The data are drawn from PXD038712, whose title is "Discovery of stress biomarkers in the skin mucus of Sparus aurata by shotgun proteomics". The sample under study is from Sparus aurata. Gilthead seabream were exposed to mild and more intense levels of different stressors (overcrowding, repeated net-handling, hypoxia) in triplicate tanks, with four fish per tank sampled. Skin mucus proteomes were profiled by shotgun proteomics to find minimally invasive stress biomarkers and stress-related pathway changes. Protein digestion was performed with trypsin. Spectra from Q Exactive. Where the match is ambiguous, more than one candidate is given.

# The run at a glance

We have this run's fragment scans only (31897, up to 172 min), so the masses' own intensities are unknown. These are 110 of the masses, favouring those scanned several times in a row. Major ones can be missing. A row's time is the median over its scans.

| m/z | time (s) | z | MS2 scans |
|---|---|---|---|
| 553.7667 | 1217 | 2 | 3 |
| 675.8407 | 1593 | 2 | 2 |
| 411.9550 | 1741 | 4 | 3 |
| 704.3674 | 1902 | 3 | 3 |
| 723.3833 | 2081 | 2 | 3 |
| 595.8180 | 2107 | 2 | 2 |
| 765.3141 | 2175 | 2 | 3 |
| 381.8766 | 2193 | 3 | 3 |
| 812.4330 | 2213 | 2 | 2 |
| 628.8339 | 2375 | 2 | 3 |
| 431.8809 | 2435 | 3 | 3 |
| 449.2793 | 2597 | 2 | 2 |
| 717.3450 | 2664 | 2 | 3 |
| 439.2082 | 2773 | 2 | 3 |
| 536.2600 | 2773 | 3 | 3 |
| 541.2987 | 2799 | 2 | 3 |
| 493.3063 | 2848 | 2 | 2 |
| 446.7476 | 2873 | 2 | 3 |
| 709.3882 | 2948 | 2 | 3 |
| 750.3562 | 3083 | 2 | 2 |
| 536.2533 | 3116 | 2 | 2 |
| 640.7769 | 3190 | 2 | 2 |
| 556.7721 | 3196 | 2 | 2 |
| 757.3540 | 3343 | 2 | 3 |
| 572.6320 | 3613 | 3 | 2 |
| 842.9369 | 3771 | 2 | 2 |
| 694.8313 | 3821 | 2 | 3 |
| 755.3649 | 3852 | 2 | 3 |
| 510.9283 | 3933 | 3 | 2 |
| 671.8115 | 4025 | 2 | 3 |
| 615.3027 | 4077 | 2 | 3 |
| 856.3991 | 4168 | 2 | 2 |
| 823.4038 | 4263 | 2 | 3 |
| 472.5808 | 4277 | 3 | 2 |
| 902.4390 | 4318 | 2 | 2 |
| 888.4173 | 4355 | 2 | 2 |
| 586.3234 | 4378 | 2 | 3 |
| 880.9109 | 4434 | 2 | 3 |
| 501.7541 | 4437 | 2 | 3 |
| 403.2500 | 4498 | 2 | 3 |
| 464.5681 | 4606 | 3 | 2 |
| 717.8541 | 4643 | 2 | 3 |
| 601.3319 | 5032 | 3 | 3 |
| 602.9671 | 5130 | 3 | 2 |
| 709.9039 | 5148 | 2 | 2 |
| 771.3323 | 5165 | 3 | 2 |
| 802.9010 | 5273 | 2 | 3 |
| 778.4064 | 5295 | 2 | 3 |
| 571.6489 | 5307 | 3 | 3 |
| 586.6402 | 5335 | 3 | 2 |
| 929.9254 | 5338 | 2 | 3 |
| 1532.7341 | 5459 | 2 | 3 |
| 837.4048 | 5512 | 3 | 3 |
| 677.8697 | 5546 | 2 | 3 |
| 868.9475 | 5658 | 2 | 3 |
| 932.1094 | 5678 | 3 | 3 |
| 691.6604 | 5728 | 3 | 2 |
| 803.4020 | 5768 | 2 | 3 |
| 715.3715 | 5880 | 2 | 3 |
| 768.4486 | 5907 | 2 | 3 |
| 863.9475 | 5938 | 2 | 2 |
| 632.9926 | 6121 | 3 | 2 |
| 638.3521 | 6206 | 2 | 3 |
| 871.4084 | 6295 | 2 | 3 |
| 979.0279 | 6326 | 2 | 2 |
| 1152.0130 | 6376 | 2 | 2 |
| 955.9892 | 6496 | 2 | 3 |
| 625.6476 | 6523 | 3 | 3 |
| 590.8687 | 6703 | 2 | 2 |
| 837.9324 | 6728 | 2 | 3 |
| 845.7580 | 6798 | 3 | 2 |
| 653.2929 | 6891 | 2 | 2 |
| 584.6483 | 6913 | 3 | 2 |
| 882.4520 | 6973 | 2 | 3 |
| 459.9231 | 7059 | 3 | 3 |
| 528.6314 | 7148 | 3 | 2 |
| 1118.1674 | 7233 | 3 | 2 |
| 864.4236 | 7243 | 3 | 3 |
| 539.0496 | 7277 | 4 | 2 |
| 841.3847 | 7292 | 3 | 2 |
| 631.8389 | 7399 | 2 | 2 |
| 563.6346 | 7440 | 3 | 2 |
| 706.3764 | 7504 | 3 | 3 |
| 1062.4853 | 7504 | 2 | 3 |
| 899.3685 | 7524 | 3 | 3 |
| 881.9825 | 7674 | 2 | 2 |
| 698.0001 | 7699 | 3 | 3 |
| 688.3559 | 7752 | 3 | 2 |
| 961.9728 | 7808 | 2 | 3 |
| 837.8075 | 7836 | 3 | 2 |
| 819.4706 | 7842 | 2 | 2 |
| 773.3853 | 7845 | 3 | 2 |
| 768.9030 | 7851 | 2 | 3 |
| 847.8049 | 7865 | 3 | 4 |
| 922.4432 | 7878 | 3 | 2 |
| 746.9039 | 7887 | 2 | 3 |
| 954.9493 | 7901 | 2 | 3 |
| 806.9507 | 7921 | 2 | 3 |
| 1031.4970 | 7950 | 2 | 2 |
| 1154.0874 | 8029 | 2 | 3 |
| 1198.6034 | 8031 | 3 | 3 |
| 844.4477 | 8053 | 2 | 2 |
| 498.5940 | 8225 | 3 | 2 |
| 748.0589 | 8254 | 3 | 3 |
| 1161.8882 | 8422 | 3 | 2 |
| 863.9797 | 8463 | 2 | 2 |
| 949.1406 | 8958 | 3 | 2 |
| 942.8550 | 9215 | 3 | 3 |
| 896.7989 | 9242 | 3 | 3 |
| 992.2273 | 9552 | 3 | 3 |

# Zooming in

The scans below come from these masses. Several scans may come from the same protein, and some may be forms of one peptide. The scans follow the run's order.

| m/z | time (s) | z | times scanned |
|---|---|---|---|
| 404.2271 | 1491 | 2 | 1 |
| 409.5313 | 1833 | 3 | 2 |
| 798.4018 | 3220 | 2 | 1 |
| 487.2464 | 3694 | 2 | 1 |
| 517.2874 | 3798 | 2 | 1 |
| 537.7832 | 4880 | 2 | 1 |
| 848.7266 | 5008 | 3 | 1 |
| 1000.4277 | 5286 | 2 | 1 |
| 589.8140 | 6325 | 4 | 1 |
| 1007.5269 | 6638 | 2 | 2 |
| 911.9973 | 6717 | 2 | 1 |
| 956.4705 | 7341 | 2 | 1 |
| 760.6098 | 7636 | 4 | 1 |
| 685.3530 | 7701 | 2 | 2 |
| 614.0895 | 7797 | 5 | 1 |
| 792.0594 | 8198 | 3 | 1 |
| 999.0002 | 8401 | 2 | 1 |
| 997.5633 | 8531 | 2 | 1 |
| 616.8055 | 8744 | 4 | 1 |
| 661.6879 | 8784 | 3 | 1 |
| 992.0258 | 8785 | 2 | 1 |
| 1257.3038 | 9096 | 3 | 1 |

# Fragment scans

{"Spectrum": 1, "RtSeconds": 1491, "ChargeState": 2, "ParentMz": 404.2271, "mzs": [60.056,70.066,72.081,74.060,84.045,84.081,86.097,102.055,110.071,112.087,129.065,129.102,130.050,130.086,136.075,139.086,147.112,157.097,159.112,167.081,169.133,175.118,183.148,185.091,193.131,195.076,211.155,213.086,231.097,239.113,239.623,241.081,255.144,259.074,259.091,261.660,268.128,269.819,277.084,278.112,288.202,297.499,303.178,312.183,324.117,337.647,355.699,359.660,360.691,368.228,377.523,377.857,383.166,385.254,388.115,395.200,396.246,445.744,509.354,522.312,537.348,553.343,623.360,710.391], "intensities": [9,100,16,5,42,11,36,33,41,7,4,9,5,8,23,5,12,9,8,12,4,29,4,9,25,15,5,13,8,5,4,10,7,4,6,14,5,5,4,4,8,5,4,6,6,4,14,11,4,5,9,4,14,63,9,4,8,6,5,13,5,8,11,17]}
Peaks accounted for:
- 70.066: imm. P
- 74.060: imm. T
- 86.097: imm. L/I
- 110.071: imm. H
- 112.087: imm. R-NH3
- 175.118: y1
- 288.202: y2
- 355.699: y6++
- 368.228: y3-NH3
- 385.254: y3
- 710.391: y6
Assignment: PHTSPLR (confidence 45%) / HTPSPLR (confidence 15%)
Another sequence also explains some of the peaks.

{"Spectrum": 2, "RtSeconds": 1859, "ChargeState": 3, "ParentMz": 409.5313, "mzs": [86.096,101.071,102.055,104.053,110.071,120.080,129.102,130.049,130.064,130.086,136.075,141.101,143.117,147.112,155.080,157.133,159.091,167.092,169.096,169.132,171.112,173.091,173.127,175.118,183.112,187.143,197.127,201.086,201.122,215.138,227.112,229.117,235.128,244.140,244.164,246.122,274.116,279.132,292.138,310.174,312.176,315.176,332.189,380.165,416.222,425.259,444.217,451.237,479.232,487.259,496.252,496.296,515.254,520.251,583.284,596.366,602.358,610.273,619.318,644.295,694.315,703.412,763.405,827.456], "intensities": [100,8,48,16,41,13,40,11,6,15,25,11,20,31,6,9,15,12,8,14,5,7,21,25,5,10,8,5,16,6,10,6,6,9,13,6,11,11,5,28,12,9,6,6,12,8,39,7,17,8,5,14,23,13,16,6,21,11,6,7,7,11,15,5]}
Peaks accounted for:
- 102.055: imm. E
- 129.102: y1-H2O
- 130.086: y1-NH3
- 136.075: imm. Y
- 147.112: y1
- 159.091: imm. W
- 227.112: b2-NH3
- 244.140: b2
- 310.174: y2
- 315.176: b3
- 416.222: a4
- 444.217: b4
- 487.259: a5
- 496.252: y3
- 515.254: b5
- 583.284: y4
- 644.295: b6
- 694.315: y5-H2O
Assignment: SRAEAESWYK (confidence 99%)
From: Keratin 4 (LOC115583917, A0A671XAX9) (or a close relative)

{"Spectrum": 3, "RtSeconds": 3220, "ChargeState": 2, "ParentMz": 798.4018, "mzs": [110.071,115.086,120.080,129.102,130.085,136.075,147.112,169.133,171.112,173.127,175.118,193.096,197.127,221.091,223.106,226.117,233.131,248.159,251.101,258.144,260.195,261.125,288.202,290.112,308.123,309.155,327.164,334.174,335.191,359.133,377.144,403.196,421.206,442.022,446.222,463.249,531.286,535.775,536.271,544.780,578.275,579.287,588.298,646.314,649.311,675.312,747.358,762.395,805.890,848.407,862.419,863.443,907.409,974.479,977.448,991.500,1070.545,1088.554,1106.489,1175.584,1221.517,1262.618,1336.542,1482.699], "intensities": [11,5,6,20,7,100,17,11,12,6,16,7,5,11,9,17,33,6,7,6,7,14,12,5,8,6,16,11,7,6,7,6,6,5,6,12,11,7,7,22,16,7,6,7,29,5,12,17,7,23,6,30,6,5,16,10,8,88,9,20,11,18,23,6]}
Peaks accounted for:
- 129.102: y1-H2O
- 130.085: y1-NH3
- 136.075: imm. Y
- 147.112: y1
- 171.112: b2
- 193.096: internal GY-CO
- 221.091: internal GY
- 223.106: internal YS-CO
- 226.117: internal PQ
- 248.159: y2
- 251.101: internal YS
- 290.112: internal GYS-H2O
- 308.123: internal GYS
- 309.155: internal PQT-H2O
- 327.164: internal PQT
- 334.174: b3
- 335.191: y3
- 403.196: b4-H2O
- 421.206: b4
- 446.222: y4-NH3
- 463.249: y4
- 535.775: y10-H2O++
- 536.271: y10-NH3++
- 544.780: y10++
- 578.275: y5
- 579.287: y11-H2O++
- 588.298: y11++
- 649.311: y6
- 762.395: y7
- 863.443: y8
- 974.479: y9-NH3
- 991.500: y9
- 1070.545: y10-H2O
- 1088.554: y10
- 1175.584: y11
- 1262.618: y12
- 1482.699: y14
Assignment: IGYSSPQTLADQSTK (confidence 99%)
From: long-chain-fatty-acid--CoA ligase (ACSL3, A0A671XZQ8)
Likely co-fragmented peptide: M[Oxidation]LDDEETTDNELR, charge 2, m/z 798.84; its peaks: y1 175.118, b2 261.125, y2 288.202, y4 531.286, y5 646.314, y6 747.358, y7 848.407, y8 977.448, y9 1106.489, y10 1221.517, y11 1336.542

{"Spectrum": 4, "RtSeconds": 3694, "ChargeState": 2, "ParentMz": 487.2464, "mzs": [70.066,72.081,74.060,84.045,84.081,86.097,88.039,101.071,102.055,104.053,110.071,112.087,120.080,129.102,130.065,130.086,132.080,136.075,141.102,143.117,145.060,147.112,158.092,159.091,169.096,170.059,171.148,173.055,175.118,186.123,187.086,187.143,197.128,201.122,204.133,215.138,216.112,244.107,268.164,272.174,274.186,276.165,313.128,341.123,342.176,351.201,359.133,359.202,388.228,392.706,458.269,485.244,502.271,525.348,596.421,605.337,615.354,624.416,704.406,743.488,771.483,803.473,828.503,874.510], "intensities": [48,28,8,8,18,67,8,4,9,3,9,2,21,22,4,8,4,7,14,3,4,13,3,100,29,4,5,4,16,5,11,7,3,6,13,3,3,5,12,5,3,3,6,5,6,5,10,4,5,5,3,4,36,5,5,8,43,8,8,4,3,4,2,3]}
Peaks accounted for:
- 72.081: imm. V
- 86.097: imm. L/I
- 88.039: a1
- 112.087: imm. R-NH3
- 145.060: a2
- 158.092: y1-NH3
- 159.091: imm. W
- 173.055: b2
- 175.118: y1
- 216.112: internal GW-CO
- 244.107: internal GW
- 274.186: y2
- 341.123: b3-H2O
- 342.176: internal INN
- 359.133: b3
- 388.228: y3
- 392.706: y6-NH3++
- 485.244: y4-NH3
- 502.271: y4
- 615.354: y5
Assignment: DGWINNVR (confidence 99%)
From: Coronin (CORO7, A0A671Y994)
Likely co-fragmented peptide: RVLVGVFGK, charge 2, m/z 487.81; its peaks: y1 147.112, y2 204.133, y3 351.201, b5 525.348, b6 624.416, b7 771.483, b8 828.503

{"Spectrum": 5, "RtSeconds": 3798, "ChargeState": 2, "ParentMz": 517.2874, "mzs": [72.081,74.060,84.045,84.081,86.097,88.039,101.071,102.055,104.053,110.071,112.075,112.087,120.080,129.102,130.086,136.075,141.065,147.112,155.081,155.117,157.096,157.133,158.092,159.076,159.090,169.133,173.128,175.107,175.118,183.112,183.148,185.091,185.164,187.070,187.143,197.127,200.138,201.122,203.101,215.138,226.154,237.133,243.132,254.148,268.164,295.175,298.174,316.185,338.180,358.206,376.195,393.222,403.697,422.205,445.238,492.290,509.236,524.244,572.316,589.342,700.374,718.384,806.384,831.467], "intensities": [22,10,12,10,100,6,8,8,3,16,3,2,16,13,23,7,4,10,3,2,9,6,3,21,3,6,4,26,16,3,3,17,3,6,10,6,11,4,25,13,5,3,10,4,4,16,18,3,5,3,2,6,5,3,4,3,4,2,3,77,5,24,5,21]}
Peaks accounted for:
- 72.081: imm. V
- 74.060: a1
- 84.045: imm. E-H2O
- 86.097: imm. L/I
- 102.055: imm. E
- 112.087: imm. R-NH3
- 120.080: imm. F
- 158.092: y1-NH3
- 169.133: internal PV-CO
- 175.107: a2
- 175.118: y1
- 185.091: b2-H2O
- 187.143: internal TI-CO
- 197.127: internal PV
- 203.101: b2
- 215.138: internal TI
- 243.132: internal IE
- 268.164: internal PVA
- 295.175: y5++
- 298.174: b3-H2O
- 316.185: b3
- 376.195: y3-NH3
- 393.222: y3
- 492.290: y4
- 572.316: y5-NH3
- 589.342: y5
- 700.374: y6-H2O
- 718.384: y6
- 831.467: y7
Assignment: TTIEPVAFR (confidence 99%)
From: Coronin (CORO7, A0A671Y994)

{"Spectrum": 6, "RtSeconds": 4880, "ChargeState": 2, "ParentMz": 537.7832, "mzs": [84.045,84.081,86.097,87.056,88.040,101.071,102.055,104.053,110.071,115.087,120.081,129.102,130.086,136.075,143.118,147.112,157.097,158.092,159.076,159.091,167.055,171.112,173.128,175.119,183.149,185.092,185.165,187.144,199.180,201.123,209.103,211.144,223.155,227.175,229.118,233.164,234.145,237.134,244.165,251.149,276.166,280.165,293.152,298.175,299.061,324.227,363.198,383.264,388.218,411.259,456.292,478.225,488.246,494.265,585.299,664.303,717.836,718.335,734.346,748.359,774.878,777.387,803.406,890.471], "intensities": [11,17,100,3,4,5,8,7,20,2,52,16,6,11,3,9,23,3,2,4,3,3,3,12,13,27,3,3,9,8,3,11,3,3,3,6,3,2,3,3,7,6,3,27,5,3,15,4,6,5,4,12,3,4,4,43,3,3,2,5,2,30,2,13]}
Peaks accounted for:
- 86.097: imm. L/I
- 88.040: imm. D
- 157.097: a2
- 158.092: y1-NH3
- 159.091: imm. W
- 175.119: y1
- 183.149: internal PL-CO
- 185.092: b2
- 199.180: internal LL-CO
- 211.144: internal PL
- 227.175: internal LL
- 280.165: b3-H2O
- 298.175: b3
- 324.227: internal PLL
- 363.198: y3
- 383.264: a4
- 411.259: b4
- 478.225: y4
- 494.265: y8++
- 664.303: y5
- 777.387: y6
- 890.471: y7
Assignment: SPLLWDTSR (confidence 99%)
From: Coronin (CORO7, A0A671Y994)

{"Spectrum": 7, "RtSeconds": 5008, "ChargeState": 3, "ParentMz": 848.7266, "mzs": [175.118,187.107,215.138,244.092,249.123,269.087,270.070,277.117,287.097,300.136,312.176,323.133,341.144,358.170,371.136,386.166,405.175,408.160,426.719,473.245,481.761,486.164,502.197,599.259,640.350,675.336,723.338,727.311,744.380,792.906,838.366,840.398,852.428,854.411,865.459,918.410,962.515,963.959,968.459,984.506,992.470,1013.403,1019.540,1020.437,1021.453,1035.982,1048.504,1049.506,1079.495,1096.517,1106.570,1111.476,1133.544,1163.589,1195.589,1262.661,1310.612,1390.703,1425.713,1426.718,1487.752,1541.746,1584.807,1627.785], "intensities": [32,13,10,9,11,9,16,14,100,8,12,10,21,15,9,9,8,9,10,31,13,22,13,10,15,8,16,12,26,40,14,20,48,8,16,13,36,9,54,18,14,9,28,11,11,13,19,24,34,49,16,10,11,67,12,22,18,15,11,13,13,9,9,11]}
Peaks accounted for:
- 175.118: y1
- 300.136: y4++
- 599.259: y4
- 727.311: y5
- 840.398: y6
- 968.459: y8
- 1079.495: y9-NH3
- 1096.517: y9
- 1195.589: y10
- 1310.612: y11
Assignment: SNMGNTLKEMQDVQGALQC[Carbamidomethyl]YTR (confidence 90%)
From: UDP-N-acetylglucosamine--peptide N-acetylglucosaminyltransferase 110 kDa subunit (OGT, A0A671W747)

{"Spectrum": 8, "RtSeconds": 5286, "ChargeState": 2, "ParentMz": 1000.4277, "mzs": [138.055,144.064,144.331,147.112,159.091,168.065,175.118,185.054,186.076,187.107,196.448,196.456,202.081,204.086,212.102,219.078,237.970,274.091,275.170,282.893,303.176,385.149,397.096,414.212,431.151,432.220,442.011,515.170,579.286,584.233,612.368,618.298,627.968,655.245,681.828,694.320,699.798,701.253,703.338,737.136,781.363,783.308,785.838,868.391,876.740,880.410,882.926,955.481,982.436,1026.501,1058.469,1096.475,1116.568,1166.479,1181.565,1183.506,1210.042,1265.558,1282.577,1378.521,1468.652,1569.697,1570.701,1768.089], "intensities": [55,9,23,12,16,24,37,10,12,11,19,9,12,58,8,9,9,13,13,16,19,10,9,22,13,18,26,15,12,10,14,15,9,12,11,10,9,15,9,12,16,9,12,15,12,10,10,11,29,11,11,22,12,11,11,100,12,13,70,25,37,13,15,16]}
Peaks accounted for:
- 159.091: imm. W
- 175.118: y1
- 185.054: b2-NH3
- 187.107: internal VS
- 202.081: b2
- 303.176: y2
- 414.212: y3-H2O
- 431.151: b4
- 432.220: y3
- 515.170: b5-NH3
- 618.298: y4
- 701.253: b6-NH3
- 781.363: y5
- 868.391: y6
- 982.436: y7
- 1096.475: y8
- 1166.479: y9-NH3
- 1183.506: y9
- 1265.558: y10-NH3
- 1282.577: y10
- 1468.652: y11
- 1569.697: y12
- 1570.701: y12 iso1
Assignment: SNNDTWVSNNSYWEQR (confidence 99%)
From: Oxysterol-binding protein (OSBPL3, A0A671XYX7)

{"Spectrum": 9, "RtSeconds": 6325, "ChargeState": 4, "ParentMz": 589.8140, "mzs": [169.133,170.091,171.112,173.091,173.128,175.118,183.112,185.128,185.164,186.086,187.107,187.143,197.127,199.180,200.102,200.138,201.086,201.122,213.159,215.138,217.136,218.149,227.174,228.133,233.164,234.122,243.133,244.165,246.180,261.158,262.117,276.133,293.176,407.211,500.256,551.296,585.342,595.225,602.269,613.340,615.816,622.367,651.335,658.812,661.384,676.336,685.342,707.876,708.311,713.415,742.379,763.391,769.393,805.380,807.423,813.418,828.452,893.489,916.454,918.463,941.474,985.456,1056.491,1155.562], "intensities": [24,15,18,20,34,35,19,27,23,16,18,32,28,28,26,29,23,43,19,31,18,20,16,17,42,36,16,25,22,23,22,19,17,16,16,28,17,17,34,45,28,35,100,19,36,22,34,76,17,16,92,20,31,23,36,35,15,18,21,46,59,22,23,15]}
Peaks accounted for:
- 186.086: b2
- 246.180: y2
- 407.211: b8++
- 500.256: b5
- 551.296: y10++
- 585.342: a6
- 613.340: b6
- 615.816: y11++
- 651.335: y12++
- 707.876: y13++
- 742.379: b7
- 763.391: y14-NH3++
- 807.423: y15++
- 813.418: b8
- 941.474: b9
Assignment: GQRASLEAQIAEAEERGELAVK selected as M+1 (confidence 90%)
From: Keratin 4 (LOC115583917, A0A671XAX9) (or a close relative)

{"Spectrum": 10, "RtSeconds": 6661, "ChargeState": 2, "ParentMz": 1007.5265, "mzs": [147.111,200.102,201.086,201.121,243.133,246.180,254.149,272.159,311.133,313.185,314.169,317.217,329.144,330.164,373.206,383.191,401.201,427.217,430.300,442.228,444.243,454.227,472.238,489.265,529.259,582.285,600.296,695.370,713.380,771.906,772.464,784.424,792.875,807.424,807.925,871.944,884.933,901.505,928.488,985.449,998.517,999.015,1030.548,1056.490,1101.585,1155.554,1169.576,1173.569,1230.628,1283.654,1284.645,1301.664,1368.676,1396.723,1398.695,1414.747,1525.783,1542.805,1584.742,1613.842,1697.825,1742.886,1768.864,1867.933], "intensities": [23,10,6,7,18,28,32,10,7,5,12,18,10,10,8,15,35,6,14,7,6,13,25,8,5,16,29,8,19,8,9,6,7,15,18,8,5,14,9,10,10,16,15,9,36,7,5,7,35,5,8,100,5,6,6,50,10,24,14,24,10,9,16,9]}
Peaks accounted for:
- 147.111: y1
- 200.102: internal AQ
- 201.086: internal EA
- 201.121: internal SL
- 243.133: internal LE
- 246.180: y2
- 254.149: b3-H2O
- 272.159: b3
- 311.133: internal EAQ-H2O
- 313.185: internal AQI
- 314.169: internal LEA
- 317.217: y3
- 329.144: internal EAQ
- 330.164: internal SLE
- 373.206: a4
- 383.191: b4-H2O
- 401.201: b4
- 430.300: y4
- 442.228: internal LEAQ
- 444.243: a5
- 454.227: b5-H2O
- 472.238: b5
- 582.285: b6-H2O
- 600.296: b6
- 695.370: b7-H2O
- 713.380: b7
- 771.906: y14++
- 772.464: y7
- 784.424: b8
- 792.875: b15++
- 807.424: y15++
- 807.925: y15++ iso1
- 871.944: y16++
- 884.933: b17++
- 901.505: y8
- 928.488: y17++
- 998.517: parent-H2O++
- 999.015: parent-NH3++
- 1030.548: y9
- 1101.585: y10
- 1230.628: y11
- 1283.654: y12-H2O
- 1284.645: y12-NH3
- 1301.664: y12
- 1414.747: y13
- 1525.783: y14-NH3
- 1542.805: y14
- 1584.742: b15
- 1613.842: y15
- 1697.825: b16
- 1742.886: y16
- 1768.864: b17
- 1867.933: b18
Assignment: ASLEAQIAEAEERGELAVK (confidence 99%)
From: Keratin 4 (LOC115583917, A0A671XAX9) (or a close relative)

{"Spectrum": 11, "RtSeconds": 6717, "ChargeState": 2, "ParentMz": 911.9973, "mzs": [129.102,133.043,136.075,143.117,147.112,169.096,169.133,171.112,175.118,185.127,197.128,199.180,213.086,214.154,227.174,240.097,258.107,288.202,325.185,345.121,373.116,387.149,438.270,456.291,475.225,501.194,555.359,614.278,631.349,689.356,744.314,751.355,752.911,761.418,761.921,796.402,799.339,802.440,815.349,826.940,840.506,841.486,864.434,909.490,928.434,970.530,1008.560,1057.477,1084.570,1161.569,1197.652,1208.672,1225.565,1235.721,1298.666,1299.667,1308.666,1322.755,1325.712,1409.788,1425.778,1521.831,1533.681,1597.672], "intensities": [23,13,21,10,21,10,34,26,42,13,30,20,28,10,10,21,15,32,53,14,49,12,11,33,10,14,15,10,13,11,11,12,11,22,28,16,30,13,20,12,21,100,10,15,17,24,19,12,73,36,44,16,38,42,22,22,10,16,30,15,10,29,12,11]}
Peaks accounted for:
- 143.117: a2
- 171.112: b2
- 175.118: y1
- 325.185: internal PVQ
- 438.270: internal PVQL
- 631.349: y5
- 752.911: y13-NH3++
- 761.418: y13++
- 761.921: y13++ iso1
- 826.940: y14++
- 841.486: y7
- 970.530: y8
- 1084.570: y9
- 1197.652: y10
- 1325.712: y11
- 1521.831: y13
Assignment: VAMPVQLNEPLNTLQR (confidence 99%)
From: Oxysterol-binding protein (OSBPL3, A0A671XYX7)

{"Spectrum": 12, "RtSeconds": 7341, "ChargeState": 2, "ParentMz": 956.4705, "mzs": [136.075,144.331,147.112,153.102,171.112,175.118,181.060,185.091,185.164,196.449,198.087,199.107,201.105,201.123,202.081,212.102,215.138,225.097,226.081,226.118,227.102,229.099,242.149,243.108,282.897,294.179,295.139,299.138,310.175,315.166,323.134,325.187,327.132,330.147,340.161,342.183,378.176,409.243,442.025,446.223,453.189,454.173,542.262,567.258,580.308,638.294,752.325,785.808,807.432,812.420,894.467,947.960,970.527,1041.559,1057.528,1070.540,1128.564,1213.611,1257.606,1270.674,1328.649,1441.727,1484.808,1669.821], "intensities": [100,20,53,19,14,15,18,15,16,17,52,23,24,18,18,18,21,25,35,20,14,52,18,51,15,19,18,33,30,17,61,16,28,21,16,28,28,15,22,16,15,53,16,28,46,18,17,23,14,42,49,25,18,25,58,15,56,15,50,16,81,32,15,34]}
Peaks accounted for:
- 136.075: imm. Y
- 147.112: y1
- 171.112: internal LG
- 201.105: internal PM-CO
- 202.081: internal SN
- 212.102: internal NP
- 225.097: b2-H2O
- 226.081: b2-NH3
- 229.099: internal PM
- 243.108: b2
- 310.175: y2
- 315.166: internal SNL
- 323.134: b3-NH3
- 340.161: b3
- 342.183: internal PML
- 409.243: y3
- 453.189: b4-H2O
- 454.173: b4-NH3
- 542.262: internal PMLAE
- 567.258: b5-NH3
- 580.308: y5
- 638.294: b6-NH3
- 807.432: y7
- 894.467: y8
- 1057.528: y9
- 1128.564: y10
- 1257.606: y11
- 1328.649: y12
- 1441.727: y13
- 1669.821: y15
Assignment: QNPMLAEAYSNLGNVYK (confidence 99%)
From: UDP-N-acetylglucosamine--peptide N-acetylglucosaminyltransferase 110 kDa subunit (OGT, A0A671W747)

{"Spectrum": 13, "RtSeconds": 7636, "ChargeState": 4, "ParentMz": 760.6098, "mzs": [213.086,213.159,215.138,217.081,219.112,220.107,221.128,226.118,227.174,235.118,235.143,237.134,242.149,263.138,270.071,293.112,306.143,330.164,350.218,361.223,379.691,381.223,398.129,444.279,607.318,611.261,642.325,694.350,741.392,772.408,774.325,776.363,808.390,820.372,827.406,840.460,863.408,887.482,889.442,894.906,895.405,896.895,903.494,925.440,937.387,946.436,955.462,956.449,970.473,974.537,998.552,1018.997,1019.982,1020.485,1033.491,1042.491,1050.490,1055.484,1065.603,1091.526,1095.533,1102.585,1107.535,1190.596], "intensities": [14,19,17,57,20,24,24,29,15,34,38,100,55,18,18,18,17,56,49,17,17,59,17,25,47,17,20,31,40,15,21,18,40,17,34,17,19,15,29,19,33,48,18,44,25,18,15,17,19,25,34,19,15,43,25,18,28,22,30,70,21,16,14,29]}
Peaks accounted for:
- 237.134: b2
- 330.164: internal VTE
- 350.218: b3
- 381.223: y3
- 607.318: y5
- 642.325: b5
- 694.350: y6
- 741.392: b6
- 808.390: y7
- 827.406: b14++
- 840.460: b7
- 955.462: y8
- 1042.491: y9
Assignment: VHIYEVVTEAPHFMPC[Carbamidomethyl]SSFNSPEPHK (confidence 90%)
From: Coronin (CORO7, A0A671Y994)

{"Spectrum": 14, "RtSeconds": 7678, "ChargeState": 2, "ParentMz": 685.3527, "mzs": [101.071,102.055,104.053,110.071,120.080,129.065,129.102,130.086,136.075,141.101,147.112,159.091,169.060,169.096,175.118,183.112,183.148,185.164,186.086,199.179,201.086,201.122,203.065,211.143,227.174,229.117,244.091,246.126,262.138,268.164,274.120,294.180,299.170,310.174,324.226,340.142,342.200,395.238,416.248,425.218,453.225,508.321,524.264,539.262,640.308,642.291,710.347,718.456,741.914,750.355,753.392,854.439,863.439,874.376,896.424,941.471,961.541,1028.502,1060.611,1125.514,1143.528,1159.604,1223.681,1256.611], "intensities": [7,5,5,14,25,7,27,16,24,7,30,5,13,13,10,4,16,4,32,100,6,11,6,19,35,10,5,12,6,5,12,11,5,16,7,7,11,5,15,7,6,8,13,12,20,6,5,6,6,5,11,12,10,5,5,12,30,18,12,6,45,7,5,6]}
Peaks accounted for:
- 104.053: imm. M
- 120.080: imm. F
- 129.102: y1-H2O
- 130.086: y1-NH3
- 147.112: y1
- 199.179: a2
- 201.122: internal LD-CO
- 203.065: internal DS
- 227.174: b2
- 229.117: internal LD
- 294.180: y2
- 342.200: b3
- 425.218: y3
- 539.262: y4
- 640.308: y5
- 753.392: y6
- 854.439: y7
- 941.471: y8
- 1028.502: y9
- 1125.514: y10-H2O
- 1143.528: y10
- 1256.611: y11
Assignment: LLDSSTLTNMFK (confidence 99%)
From: Proteasome subunit alpha type (LOC115597562, A0A671UPK0)

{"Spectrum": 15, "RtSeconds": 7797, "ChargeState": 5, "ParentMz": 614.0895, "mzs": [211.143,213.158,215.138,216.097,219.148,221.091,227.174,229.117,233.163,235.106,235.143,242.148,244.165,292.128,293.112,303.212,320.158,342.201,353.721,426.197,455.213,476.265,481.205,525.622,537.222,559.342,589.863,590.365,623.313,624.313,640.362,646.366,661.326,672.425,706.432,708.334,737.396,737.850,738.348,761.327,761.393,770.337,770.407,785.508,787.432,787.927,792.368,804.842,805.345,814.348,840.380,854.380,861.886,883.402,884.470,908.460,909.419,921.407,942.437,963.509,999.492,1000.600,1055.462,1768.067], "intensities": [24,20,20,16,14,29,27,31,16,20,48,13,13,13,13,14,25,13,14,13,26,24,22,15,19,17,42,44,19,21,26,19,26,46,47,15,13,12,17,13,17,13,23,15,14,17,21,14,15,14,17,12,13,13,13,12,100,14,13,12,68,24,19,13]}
Peaks accounted for:
- 320.158: b3
- 455.213: y8++
- 624.313: y5
- 854.380: y23+++
- 883.402: y24+++
- 909.419: y8
Assignment: VGYVSSDFGNHPTSHLMQSIPGMHNPEK (confidence 60%)
From: UDP-N-acetylglucosamine--peptide N-acetylglucosaminyltransferase 110 kDa subunit (OGT, A0A671W747), if the peptide is right

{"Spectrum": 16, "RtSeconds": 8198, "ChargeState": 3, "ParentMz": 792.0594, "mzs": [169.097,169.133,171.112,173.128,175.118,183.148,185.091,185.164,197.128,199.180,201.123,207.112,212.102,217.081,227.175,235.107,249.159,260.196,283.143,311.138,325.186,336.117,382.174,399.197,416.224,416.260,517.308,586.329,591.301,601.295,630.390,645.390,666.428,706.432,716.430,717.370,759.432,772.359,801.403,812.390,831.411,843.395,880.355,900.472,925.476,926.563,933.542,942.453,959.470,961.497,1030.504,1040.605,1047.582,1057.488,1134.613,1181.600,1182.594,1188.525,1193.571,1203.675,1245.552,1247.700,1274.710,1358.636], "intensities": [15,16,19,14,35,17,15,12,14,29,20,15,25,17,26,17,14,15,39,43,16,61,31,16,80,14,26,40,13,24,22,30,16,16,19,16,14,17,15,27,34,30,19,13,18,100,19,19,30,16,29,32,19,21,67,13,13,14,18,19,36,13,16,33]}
Peaks accounted for:
- 175.118: y1
- 325.186: internal PNI
- 399.197: y4-NH3
- 416.224: y4
- 586.329: y6
- 601.295: b6
- 717.370: y7
- 812.390: b8
- 831.411: y8
- 925.476: b9
- 959.470: y9
- 1030.504: y10
- 1181.600: b11
- 1182.594: b11 iso1
- 1193.571: y11
Assignment: FPAVGEPNIQQYAQNMGLPGSR (confidence 99%)
From: UDP-N-acetylglucosamine--peptide N-acetylglucosaminyltransferase 110 kDa subunit (OGT, A0A671W747)
Likely co-fragmented peptide: FYAYNPLAGGLLTGK, charge 2, m/z 792.93; its peaks: b2 311.138, b3 382.174, y7 645.390, y8 716.430, y10 926.563, y11 1040.605, y12 1203.675, y13 1274.710

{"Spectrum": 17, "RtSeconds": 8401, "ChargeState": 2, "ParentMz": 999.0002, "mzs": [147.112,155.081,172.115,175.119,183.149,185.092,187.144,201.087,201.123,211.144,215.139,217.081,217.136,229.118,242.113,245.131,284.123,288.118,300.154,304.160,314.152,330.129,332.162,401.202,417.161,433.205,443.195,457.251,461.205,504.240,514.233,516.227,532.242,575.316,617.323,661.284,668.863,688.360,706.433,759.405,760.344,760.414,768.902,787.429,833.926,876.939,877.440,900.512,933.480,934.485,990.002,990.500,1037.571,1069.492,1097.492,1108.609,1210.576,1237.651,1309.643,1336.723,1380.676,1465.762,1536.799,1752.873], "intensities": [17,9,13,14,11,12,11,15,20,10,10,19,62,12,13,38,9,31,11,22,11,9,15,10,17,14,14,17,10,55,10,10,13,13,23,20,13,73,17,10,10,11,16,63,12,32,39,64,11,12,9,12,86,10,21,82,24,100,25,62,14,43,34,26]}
Peaks accounted for:
- 201.087: internal EA
- 201.123: internal LS
- 217.081: internal SE
- 217.136: a2
- 229.118: internal EV
- 245.131: b2
- 288.118: internal SEA
- 300.154: internal AEV
- 304.160: y2
- 314.152: b3-H2O
- 330.129: internal EAE
- 332.162: b3
- 401.202: internal LSEA
- 417.161: internal SEAE
- 433.205: y3
- 443.195: b4-H2O
- 461.205: b4
- 504.240: y4
- 514.233: b5-H2O
- 532.242: b5
- 617.323: y5
- 661.284: b6
- 668.863: y12++
- 688.360: y6
- 768.902: y14++
- 787.429: y7
- 876.939: y16++
- 877.440: y16++ iso1
- 900.512: y8
- 933.480: y17++
- 990.002: parent-H2O++
- 990.500: parent-H2O++ iso1
- 1037.571: y9
- 1069.492: a10
- 1097.492: b10
- 1108.609: y10
- 1210.576: b11
- 1237.651: y11
- 1309.643: b12
- 1336.723: y12
- 1380.676: b13
- 1465.762: y13
- 1536.799: y14
- 1752.873: y16
Assignment: MLSEAEVEAHLVAIAERE (confidence 99%)
From: Proteasome subunit alpha type (LOC115597562, A0A671UPK0)

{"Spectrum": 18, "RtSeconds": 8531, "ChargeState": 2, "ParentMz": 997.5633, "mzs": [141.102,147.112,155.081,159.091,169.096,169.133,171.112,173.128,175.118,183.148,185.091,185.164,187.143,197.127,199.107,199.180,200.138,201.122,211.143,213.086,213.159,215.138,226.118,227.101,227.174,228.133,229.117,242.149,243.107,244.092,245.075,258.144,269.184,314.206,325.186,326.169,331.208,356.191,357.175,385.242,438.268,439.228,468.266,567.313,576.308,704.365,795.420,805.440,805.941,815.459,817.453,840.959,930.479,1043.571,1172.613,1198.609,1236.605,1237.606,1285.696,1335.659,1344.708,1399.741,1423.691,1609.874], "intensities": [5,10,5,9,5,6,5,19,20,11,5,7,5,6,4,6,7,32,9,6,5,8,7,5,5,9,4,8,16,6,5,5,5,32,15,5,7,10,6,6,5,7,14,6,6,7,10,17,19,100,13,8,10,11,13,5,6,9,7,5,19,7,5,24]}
Peaks accounted for:
- 141.102: internal AP-CO
- 169.096: internal AP
- 173.128: a2
- 175.118: y1
- 183.148: internal PL-CO
- 185.091: internal DP-CO
- 199.180: internal LL-CO
- 200.138: internal LN-CO
- 201.122: b2
- 211.143: internal PL
- 213.086: internal DP
- 227.174: internal LL
- 228.133: internal LN
- 229.117: internal ID
- 314.206: b3
- 325.186: internal PLN
- 326.169: internal IDP
- 331.208: y3
- 357.175: internal NLE
- 385.242: b4
- 438.268: internal PLNL
- 468.266: y4
- 567.313: internal PLNLE
- 805.440: y14++
- 805.941: y14++ iso1
- 815.459: y7
- 840.959: y15++
- 930.479: y8
- 1043.571: y9
- 1172.613: y10
- 1285.696: y11
- 1399.741: y12
- 1609.874: y14
Assignment: SLLAPLNLEIDPHIHGVR (confidence 99%)
From: Keratin 4 (LOC115583917, A0A671XAX9) (or a close relative)

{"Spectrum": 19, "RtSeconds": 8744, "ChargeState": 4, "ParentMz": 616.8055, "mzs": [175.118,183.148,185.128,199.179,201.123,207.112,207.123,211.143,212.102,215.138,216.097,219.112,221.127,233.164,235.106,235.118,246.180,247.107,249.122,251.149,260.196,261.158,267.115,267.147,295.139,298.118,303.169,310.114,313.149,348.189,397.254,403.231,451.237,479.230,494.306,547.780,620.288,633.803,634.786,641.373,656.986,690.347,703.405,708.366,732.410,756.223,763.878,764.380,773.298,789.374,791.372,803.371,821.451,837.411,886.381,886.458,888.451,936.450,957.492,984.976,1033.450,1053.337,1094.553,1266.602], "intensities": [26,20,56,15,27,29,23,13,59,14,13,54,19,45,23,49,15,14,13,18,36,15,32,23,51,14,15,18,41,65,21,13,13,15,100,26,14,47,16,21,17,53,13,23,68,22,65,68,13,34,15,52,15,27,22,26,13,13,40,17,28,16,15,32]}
Peaks accounted for:
- 185.128: b2
- 260.196: y2
- 295.139: internal PNT-H2O
- 310.114: internal GDH
- 313.149: internal PNT
- 348.189: b3
- 397.254: y3
- 451.237: a4
- 479.230: b4
- 494.306: y4
- 547.780: y9++
- 633.803: y11++
- 641.373: y5
- 690.347: y12++
- 763.878: y13++
- 764.380: y13++ iso1
- 791.372: b7
- 837.411: y14++
- 886.458: y7
- 936.450: y16-NH3++
- 957.492: y8
- 984.976: y17-NH3++
- 1094.553: y9
- 1266.602: y11
Assignment: LAYMPNTFFIGDHANMFPHLK (confidence 99%)
From: UDP-N-acetylglucosamine--peptide N-acetylglucosaminyltransferase 110 kDa subunit (OGT, A0A671W747)

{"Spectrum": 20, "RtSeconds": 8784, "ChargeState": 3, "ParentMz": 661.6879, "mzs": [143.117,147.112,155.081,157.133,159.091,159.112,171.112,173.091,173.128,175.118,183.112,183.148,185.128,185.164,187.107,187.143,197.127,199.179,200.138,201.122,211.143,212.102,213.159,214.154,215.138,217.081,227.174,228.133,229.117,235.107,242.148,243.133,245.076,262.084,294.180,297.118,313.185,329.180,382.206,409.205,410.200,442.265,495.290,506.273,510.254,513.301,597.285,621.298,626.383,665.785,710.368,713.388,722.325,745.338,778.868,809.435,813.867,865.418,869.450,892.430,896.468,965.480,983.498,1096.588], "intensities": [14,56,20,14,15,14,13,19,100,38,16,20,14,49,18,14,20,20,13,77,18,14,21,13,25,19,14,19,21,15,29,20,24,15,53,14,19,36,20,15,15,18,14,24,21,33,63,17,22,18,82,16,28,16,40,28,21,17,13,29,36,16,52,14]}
Peaks accounted for:
- 147.112: y1
- 157.133: internal LA-CO
- 159.112: internal SV-CO
- 173.128: a2
- 183.112: b2-H2O
- 185.128: internal LA
- 185.164: internal VL-CO
- 187.107: internal SV
- 187.143: internal IT-CO
- 197.127: internal IT-H2O
- 200.138: internal VQ-CO
- 201.122: b2
- 213.159: internal VL
- 214.154: internal QL-CO
- 215.138: internal IT
- 217.081: internal TD
- 228.133: internal VQ
- 242.148: internal QL
- 262.084: internal TC[Carbamidomethyl]
- 294.180: y2
- 313.185: internal QLA
- 329.180: b3
- 409.205: y3
- 442.265: b4
- 495.290: b5-H2O
- 510.254: y4
- 513.301: b5
- 597.285: y5
- 626.383: b6
- 710.368: y6
- 809.435: y7
- 869.450: b8-H2O
- 896.468: y8
- 965.480: y9-H2O
- 983.498: y9
- 1096.588: y10
Assignment: TVQLAITC[Carbamidomethyl]LSSVLSTDFK (confidence 99%)
From: Proteasome subunit alpha type (LOC115597562, A0A671UPK0)

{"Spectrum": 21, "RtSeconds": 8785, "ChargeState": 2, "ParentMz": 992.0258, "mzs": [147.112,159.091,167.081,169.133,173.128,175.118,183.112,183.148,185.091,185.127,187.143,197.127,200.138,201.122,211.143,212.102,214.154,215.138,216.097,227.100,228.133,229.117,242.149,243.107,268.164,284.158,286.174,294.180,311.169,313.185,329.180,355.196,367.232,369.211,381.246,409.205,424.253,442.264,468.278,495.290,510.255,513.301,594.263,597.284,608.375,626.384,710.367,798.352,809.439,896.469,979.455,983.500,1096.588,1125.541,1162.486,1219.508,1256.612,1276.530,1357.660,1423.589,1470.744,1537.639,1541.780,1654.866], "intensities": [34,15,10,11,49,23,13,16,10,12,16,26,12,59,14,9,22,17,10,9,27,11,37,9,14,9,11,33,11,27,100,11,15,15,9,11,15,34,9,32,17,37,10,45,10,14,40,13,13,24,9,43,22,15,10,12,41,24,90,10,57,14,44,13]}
The same neutral mass as scan 20, at another charge and at about the same time. Recurring here: that scan's y3, y4, y5, y6, y7, y8, y9 and y10.
Peaks accounted for:
- 147.112: y1
- 173.128: a2
- 183.112: b2-H2O
- 185.127: internal LA
- 187.143: internal IT-CO
- 197.127: internal IT-H2O
- 200.138: internal VQ-CO
- 201.122: b2
- 214.154: internal QL-CO
- 215.138: internal IT
- 228.133: internal VQ
- 242.149: internal QL
- 268.164: internal AIT-H2O
- 286.174: internal AIT
- 294.180: y2
- 311.169: b3-H2O
- 313.185: internal QLA
- 329.180: b3
- 409.205: y3
- 424.253: b4-H2O
- 442.264: b4
- 495.290: b5-H2O
- 510.255: y4
- 513.301: b5
- 597.284: y5
- 608.375: b6-H2O
- 626.384: b6
- 710.367: y6
- 809.439: y7
- 896.469: y8
- 983.500: y9
- 1096.588: y10
- 1256.612: y11
- 1357.660: y12
- 1470.744: y13
- 1541.780: y14
- 1654.866: y15
Assignment: TVQLAITC[Carbamidomethyl]LSSVLSTDFK (confidence 99%)
From: Proteasome subunit alpha type (LOC115597562, A0A671UPK0)

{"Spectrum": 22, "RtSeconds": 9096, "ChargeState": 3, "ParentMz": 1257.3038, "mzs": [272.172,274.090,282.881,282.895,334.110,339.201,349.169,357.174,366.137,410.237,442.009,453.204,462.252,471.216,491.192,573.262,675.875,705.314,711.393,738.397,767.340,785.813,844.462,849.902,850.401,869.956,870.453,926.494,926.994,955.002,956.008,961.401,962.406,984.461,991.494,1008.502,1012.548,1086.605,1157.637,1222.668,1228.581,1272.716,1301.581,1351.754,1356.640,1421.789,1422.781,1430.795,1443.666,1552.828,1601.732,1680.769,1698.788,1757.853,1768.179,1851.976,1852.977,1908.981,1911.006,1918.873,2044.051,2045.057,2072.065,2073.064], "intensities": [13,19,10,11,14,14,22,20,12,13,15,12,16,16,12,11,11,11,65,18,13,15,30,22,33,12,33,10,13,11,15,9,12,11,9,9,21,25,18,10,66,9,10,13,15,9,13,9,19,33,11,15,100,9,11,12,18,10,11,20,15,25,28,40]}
Peaks accounted for:
- 339.201: internal PIQ
- 349.169: y3
- 357.174: b3
- 410.237: internal APIQ
- 462.252: y4
- 471.216: internal PGTSGA
- 491.192: internal PFMD
- 675.875: b12++
- 711.393: b13++
- 738.397: y6
- 767.340: internal PFMDYI
- 844.462: b7
- 849.902: y16++
- 850.401: y16++ iso1
- 869.956: b15++
- 926.494: b16++
- 926.994: b16++ iso1
- 955.002: b17++
- 984.461: y8
- 1012.548: b9
- 1228.581: y10
- 1356.640: y12
- 1421.789: b13
- 1422.781: b13 iso1
- 1443.666: y13
- 1552.828: b14
- 1601.732: y15
- 1680.769: y16-H2O
- 1698.788: y16
- 1851.976: b16
- 1852.977: b16 iso1
- 1918.873: y18
- 2072.065: b18
- 2073.064: b18 iso1
Assignment: NELFALRPAPIQAMWLGYPGTSGAPFMDYIISDK (confidence 90%)
From: UDP-N-acetylglucosamine--peptide N-acetylglucosaminyltransferase 110 kDa subunit (OGT, A0A671W747)

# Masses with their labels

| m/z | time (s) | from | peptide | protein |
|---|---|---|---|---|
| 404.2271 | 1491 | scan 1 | PHTSPLR (only a guess) | - |
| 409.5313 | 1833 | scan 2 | SRAEAESWYK | Keratin 4 (A0A671XAX9) (or a close relative) |
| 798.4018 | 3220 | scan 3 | IGYSSPQTLADQSTK | ACSL3 |
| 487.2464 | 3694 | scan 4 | DGWINNVR | CORO7 |
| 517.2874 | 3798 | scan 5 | TTIEPVAFR | CORO7 |
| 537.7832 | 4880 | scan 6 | SPLLWDTSR | CORO7 |
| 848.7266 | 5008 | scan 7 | SNMGNTLKEMQDVQGALQC[Carbamidomethyl]YTR | OGT |
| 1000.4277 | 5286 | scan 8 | SNNDTWVSNNSYWEQR | OSBPL3 |
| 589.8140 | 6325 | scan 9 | GQRASLEAQIAEAEERGELAVK selected as M+1 | Keratin 4 (A0A671XAX9) (or a close relative) |
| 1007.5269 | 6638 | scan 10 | ASLEAQIAEAEERGELAVK | Keratin 4 (A0A671XAX9) (or a close relative) |
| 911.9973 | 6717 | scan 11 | VAMPVQLNEPLNTLQR | OSBPL3 |
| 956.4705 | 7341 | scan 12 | QNPMLAEAYSNLGNVYK | OGT |
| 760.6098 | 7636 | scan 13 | VHIYEVVTEAPHFMPC[Carbamidomethyl]SSFNSPEPHK | CORO7 |
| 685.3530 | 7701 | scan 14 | LLDSSTLTNMFK | Proteasome subunit alpha type (A0A671UPK0) |
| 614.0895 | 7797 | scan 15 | VGYVSSDFGNHPTSHLMQSIPGMHNPEK (uncertain) | OGT, if the peptide is right |
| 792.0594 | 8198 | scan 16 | FPAVGEPNIQQYAQNMGLPGSR | OGT |
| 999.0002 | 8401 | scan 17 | MLSEAEVEAHLVAIAERE | Proteasome subunit alpha type (A0A671UPK0) |
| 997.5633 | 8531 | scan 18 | SLLAPLNLEIDPHIHGVR | Keratin 4 (A0A671XAX9) (or a close relative) |
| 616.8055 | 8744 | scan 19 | LAYMPNTFFIGDHANMFPHLK | OGT |
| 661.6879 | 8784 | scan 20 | TVQLAITC[Carbamidomethyl]LSSVLSTDFK | Proteasome subunit alpha type (A0A671UPK0) |
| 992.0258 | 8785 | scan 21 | TVQLAITC[Carbamidomethyl]LSSVLSTDFK | Proteasome subunit alpha type (A0A671UPK0) |
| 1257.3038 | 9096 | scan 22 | NELFALRPAPIQAMWLGYPGTSGAPFMDYIISDK | OGT |

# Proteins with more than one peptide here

- Scans 2, 9, 10 and 18: 4 peptides of Keratin 4 (LOC115583917, A0A671XAX9). These scans cover residues 92-109, 295-304 and 347-368 of its 484 residues.
- Scans 4, 5, 6 and 13: 4 peptides of Coronin (CORO7, A0A671Y994). These scans cover residues 20-27, 151-159, 759-784 and 810-818 of its 930 residues.
- Scans 7, 12, 16, 19 and 22: 5 peptides of UDP-N-acetylglucosamine--peptide N-acetylglucosaminyltransferase 110 kDa subunit (OGT, A0A671W747). These scans cover residues 99-115, 414-435, 663-696, 711-731 and 909-930 of its 1077 residues. Scan 15 may belong here too.
- Scans 8 and 11: 2 peptides of Oxysterol-binding protein (OSBPL3, A0A671XYX7). These scans cover residues 507-522 and 822-837 of its 851 residues.
- Scans 14, 17, 20 and 21: 3 peptides of Proteasome subunit alpha type (LOC115597562, A0A671UPK0). These scans cover residues 60-71, 194-211 and 229-246 of its 246 residues.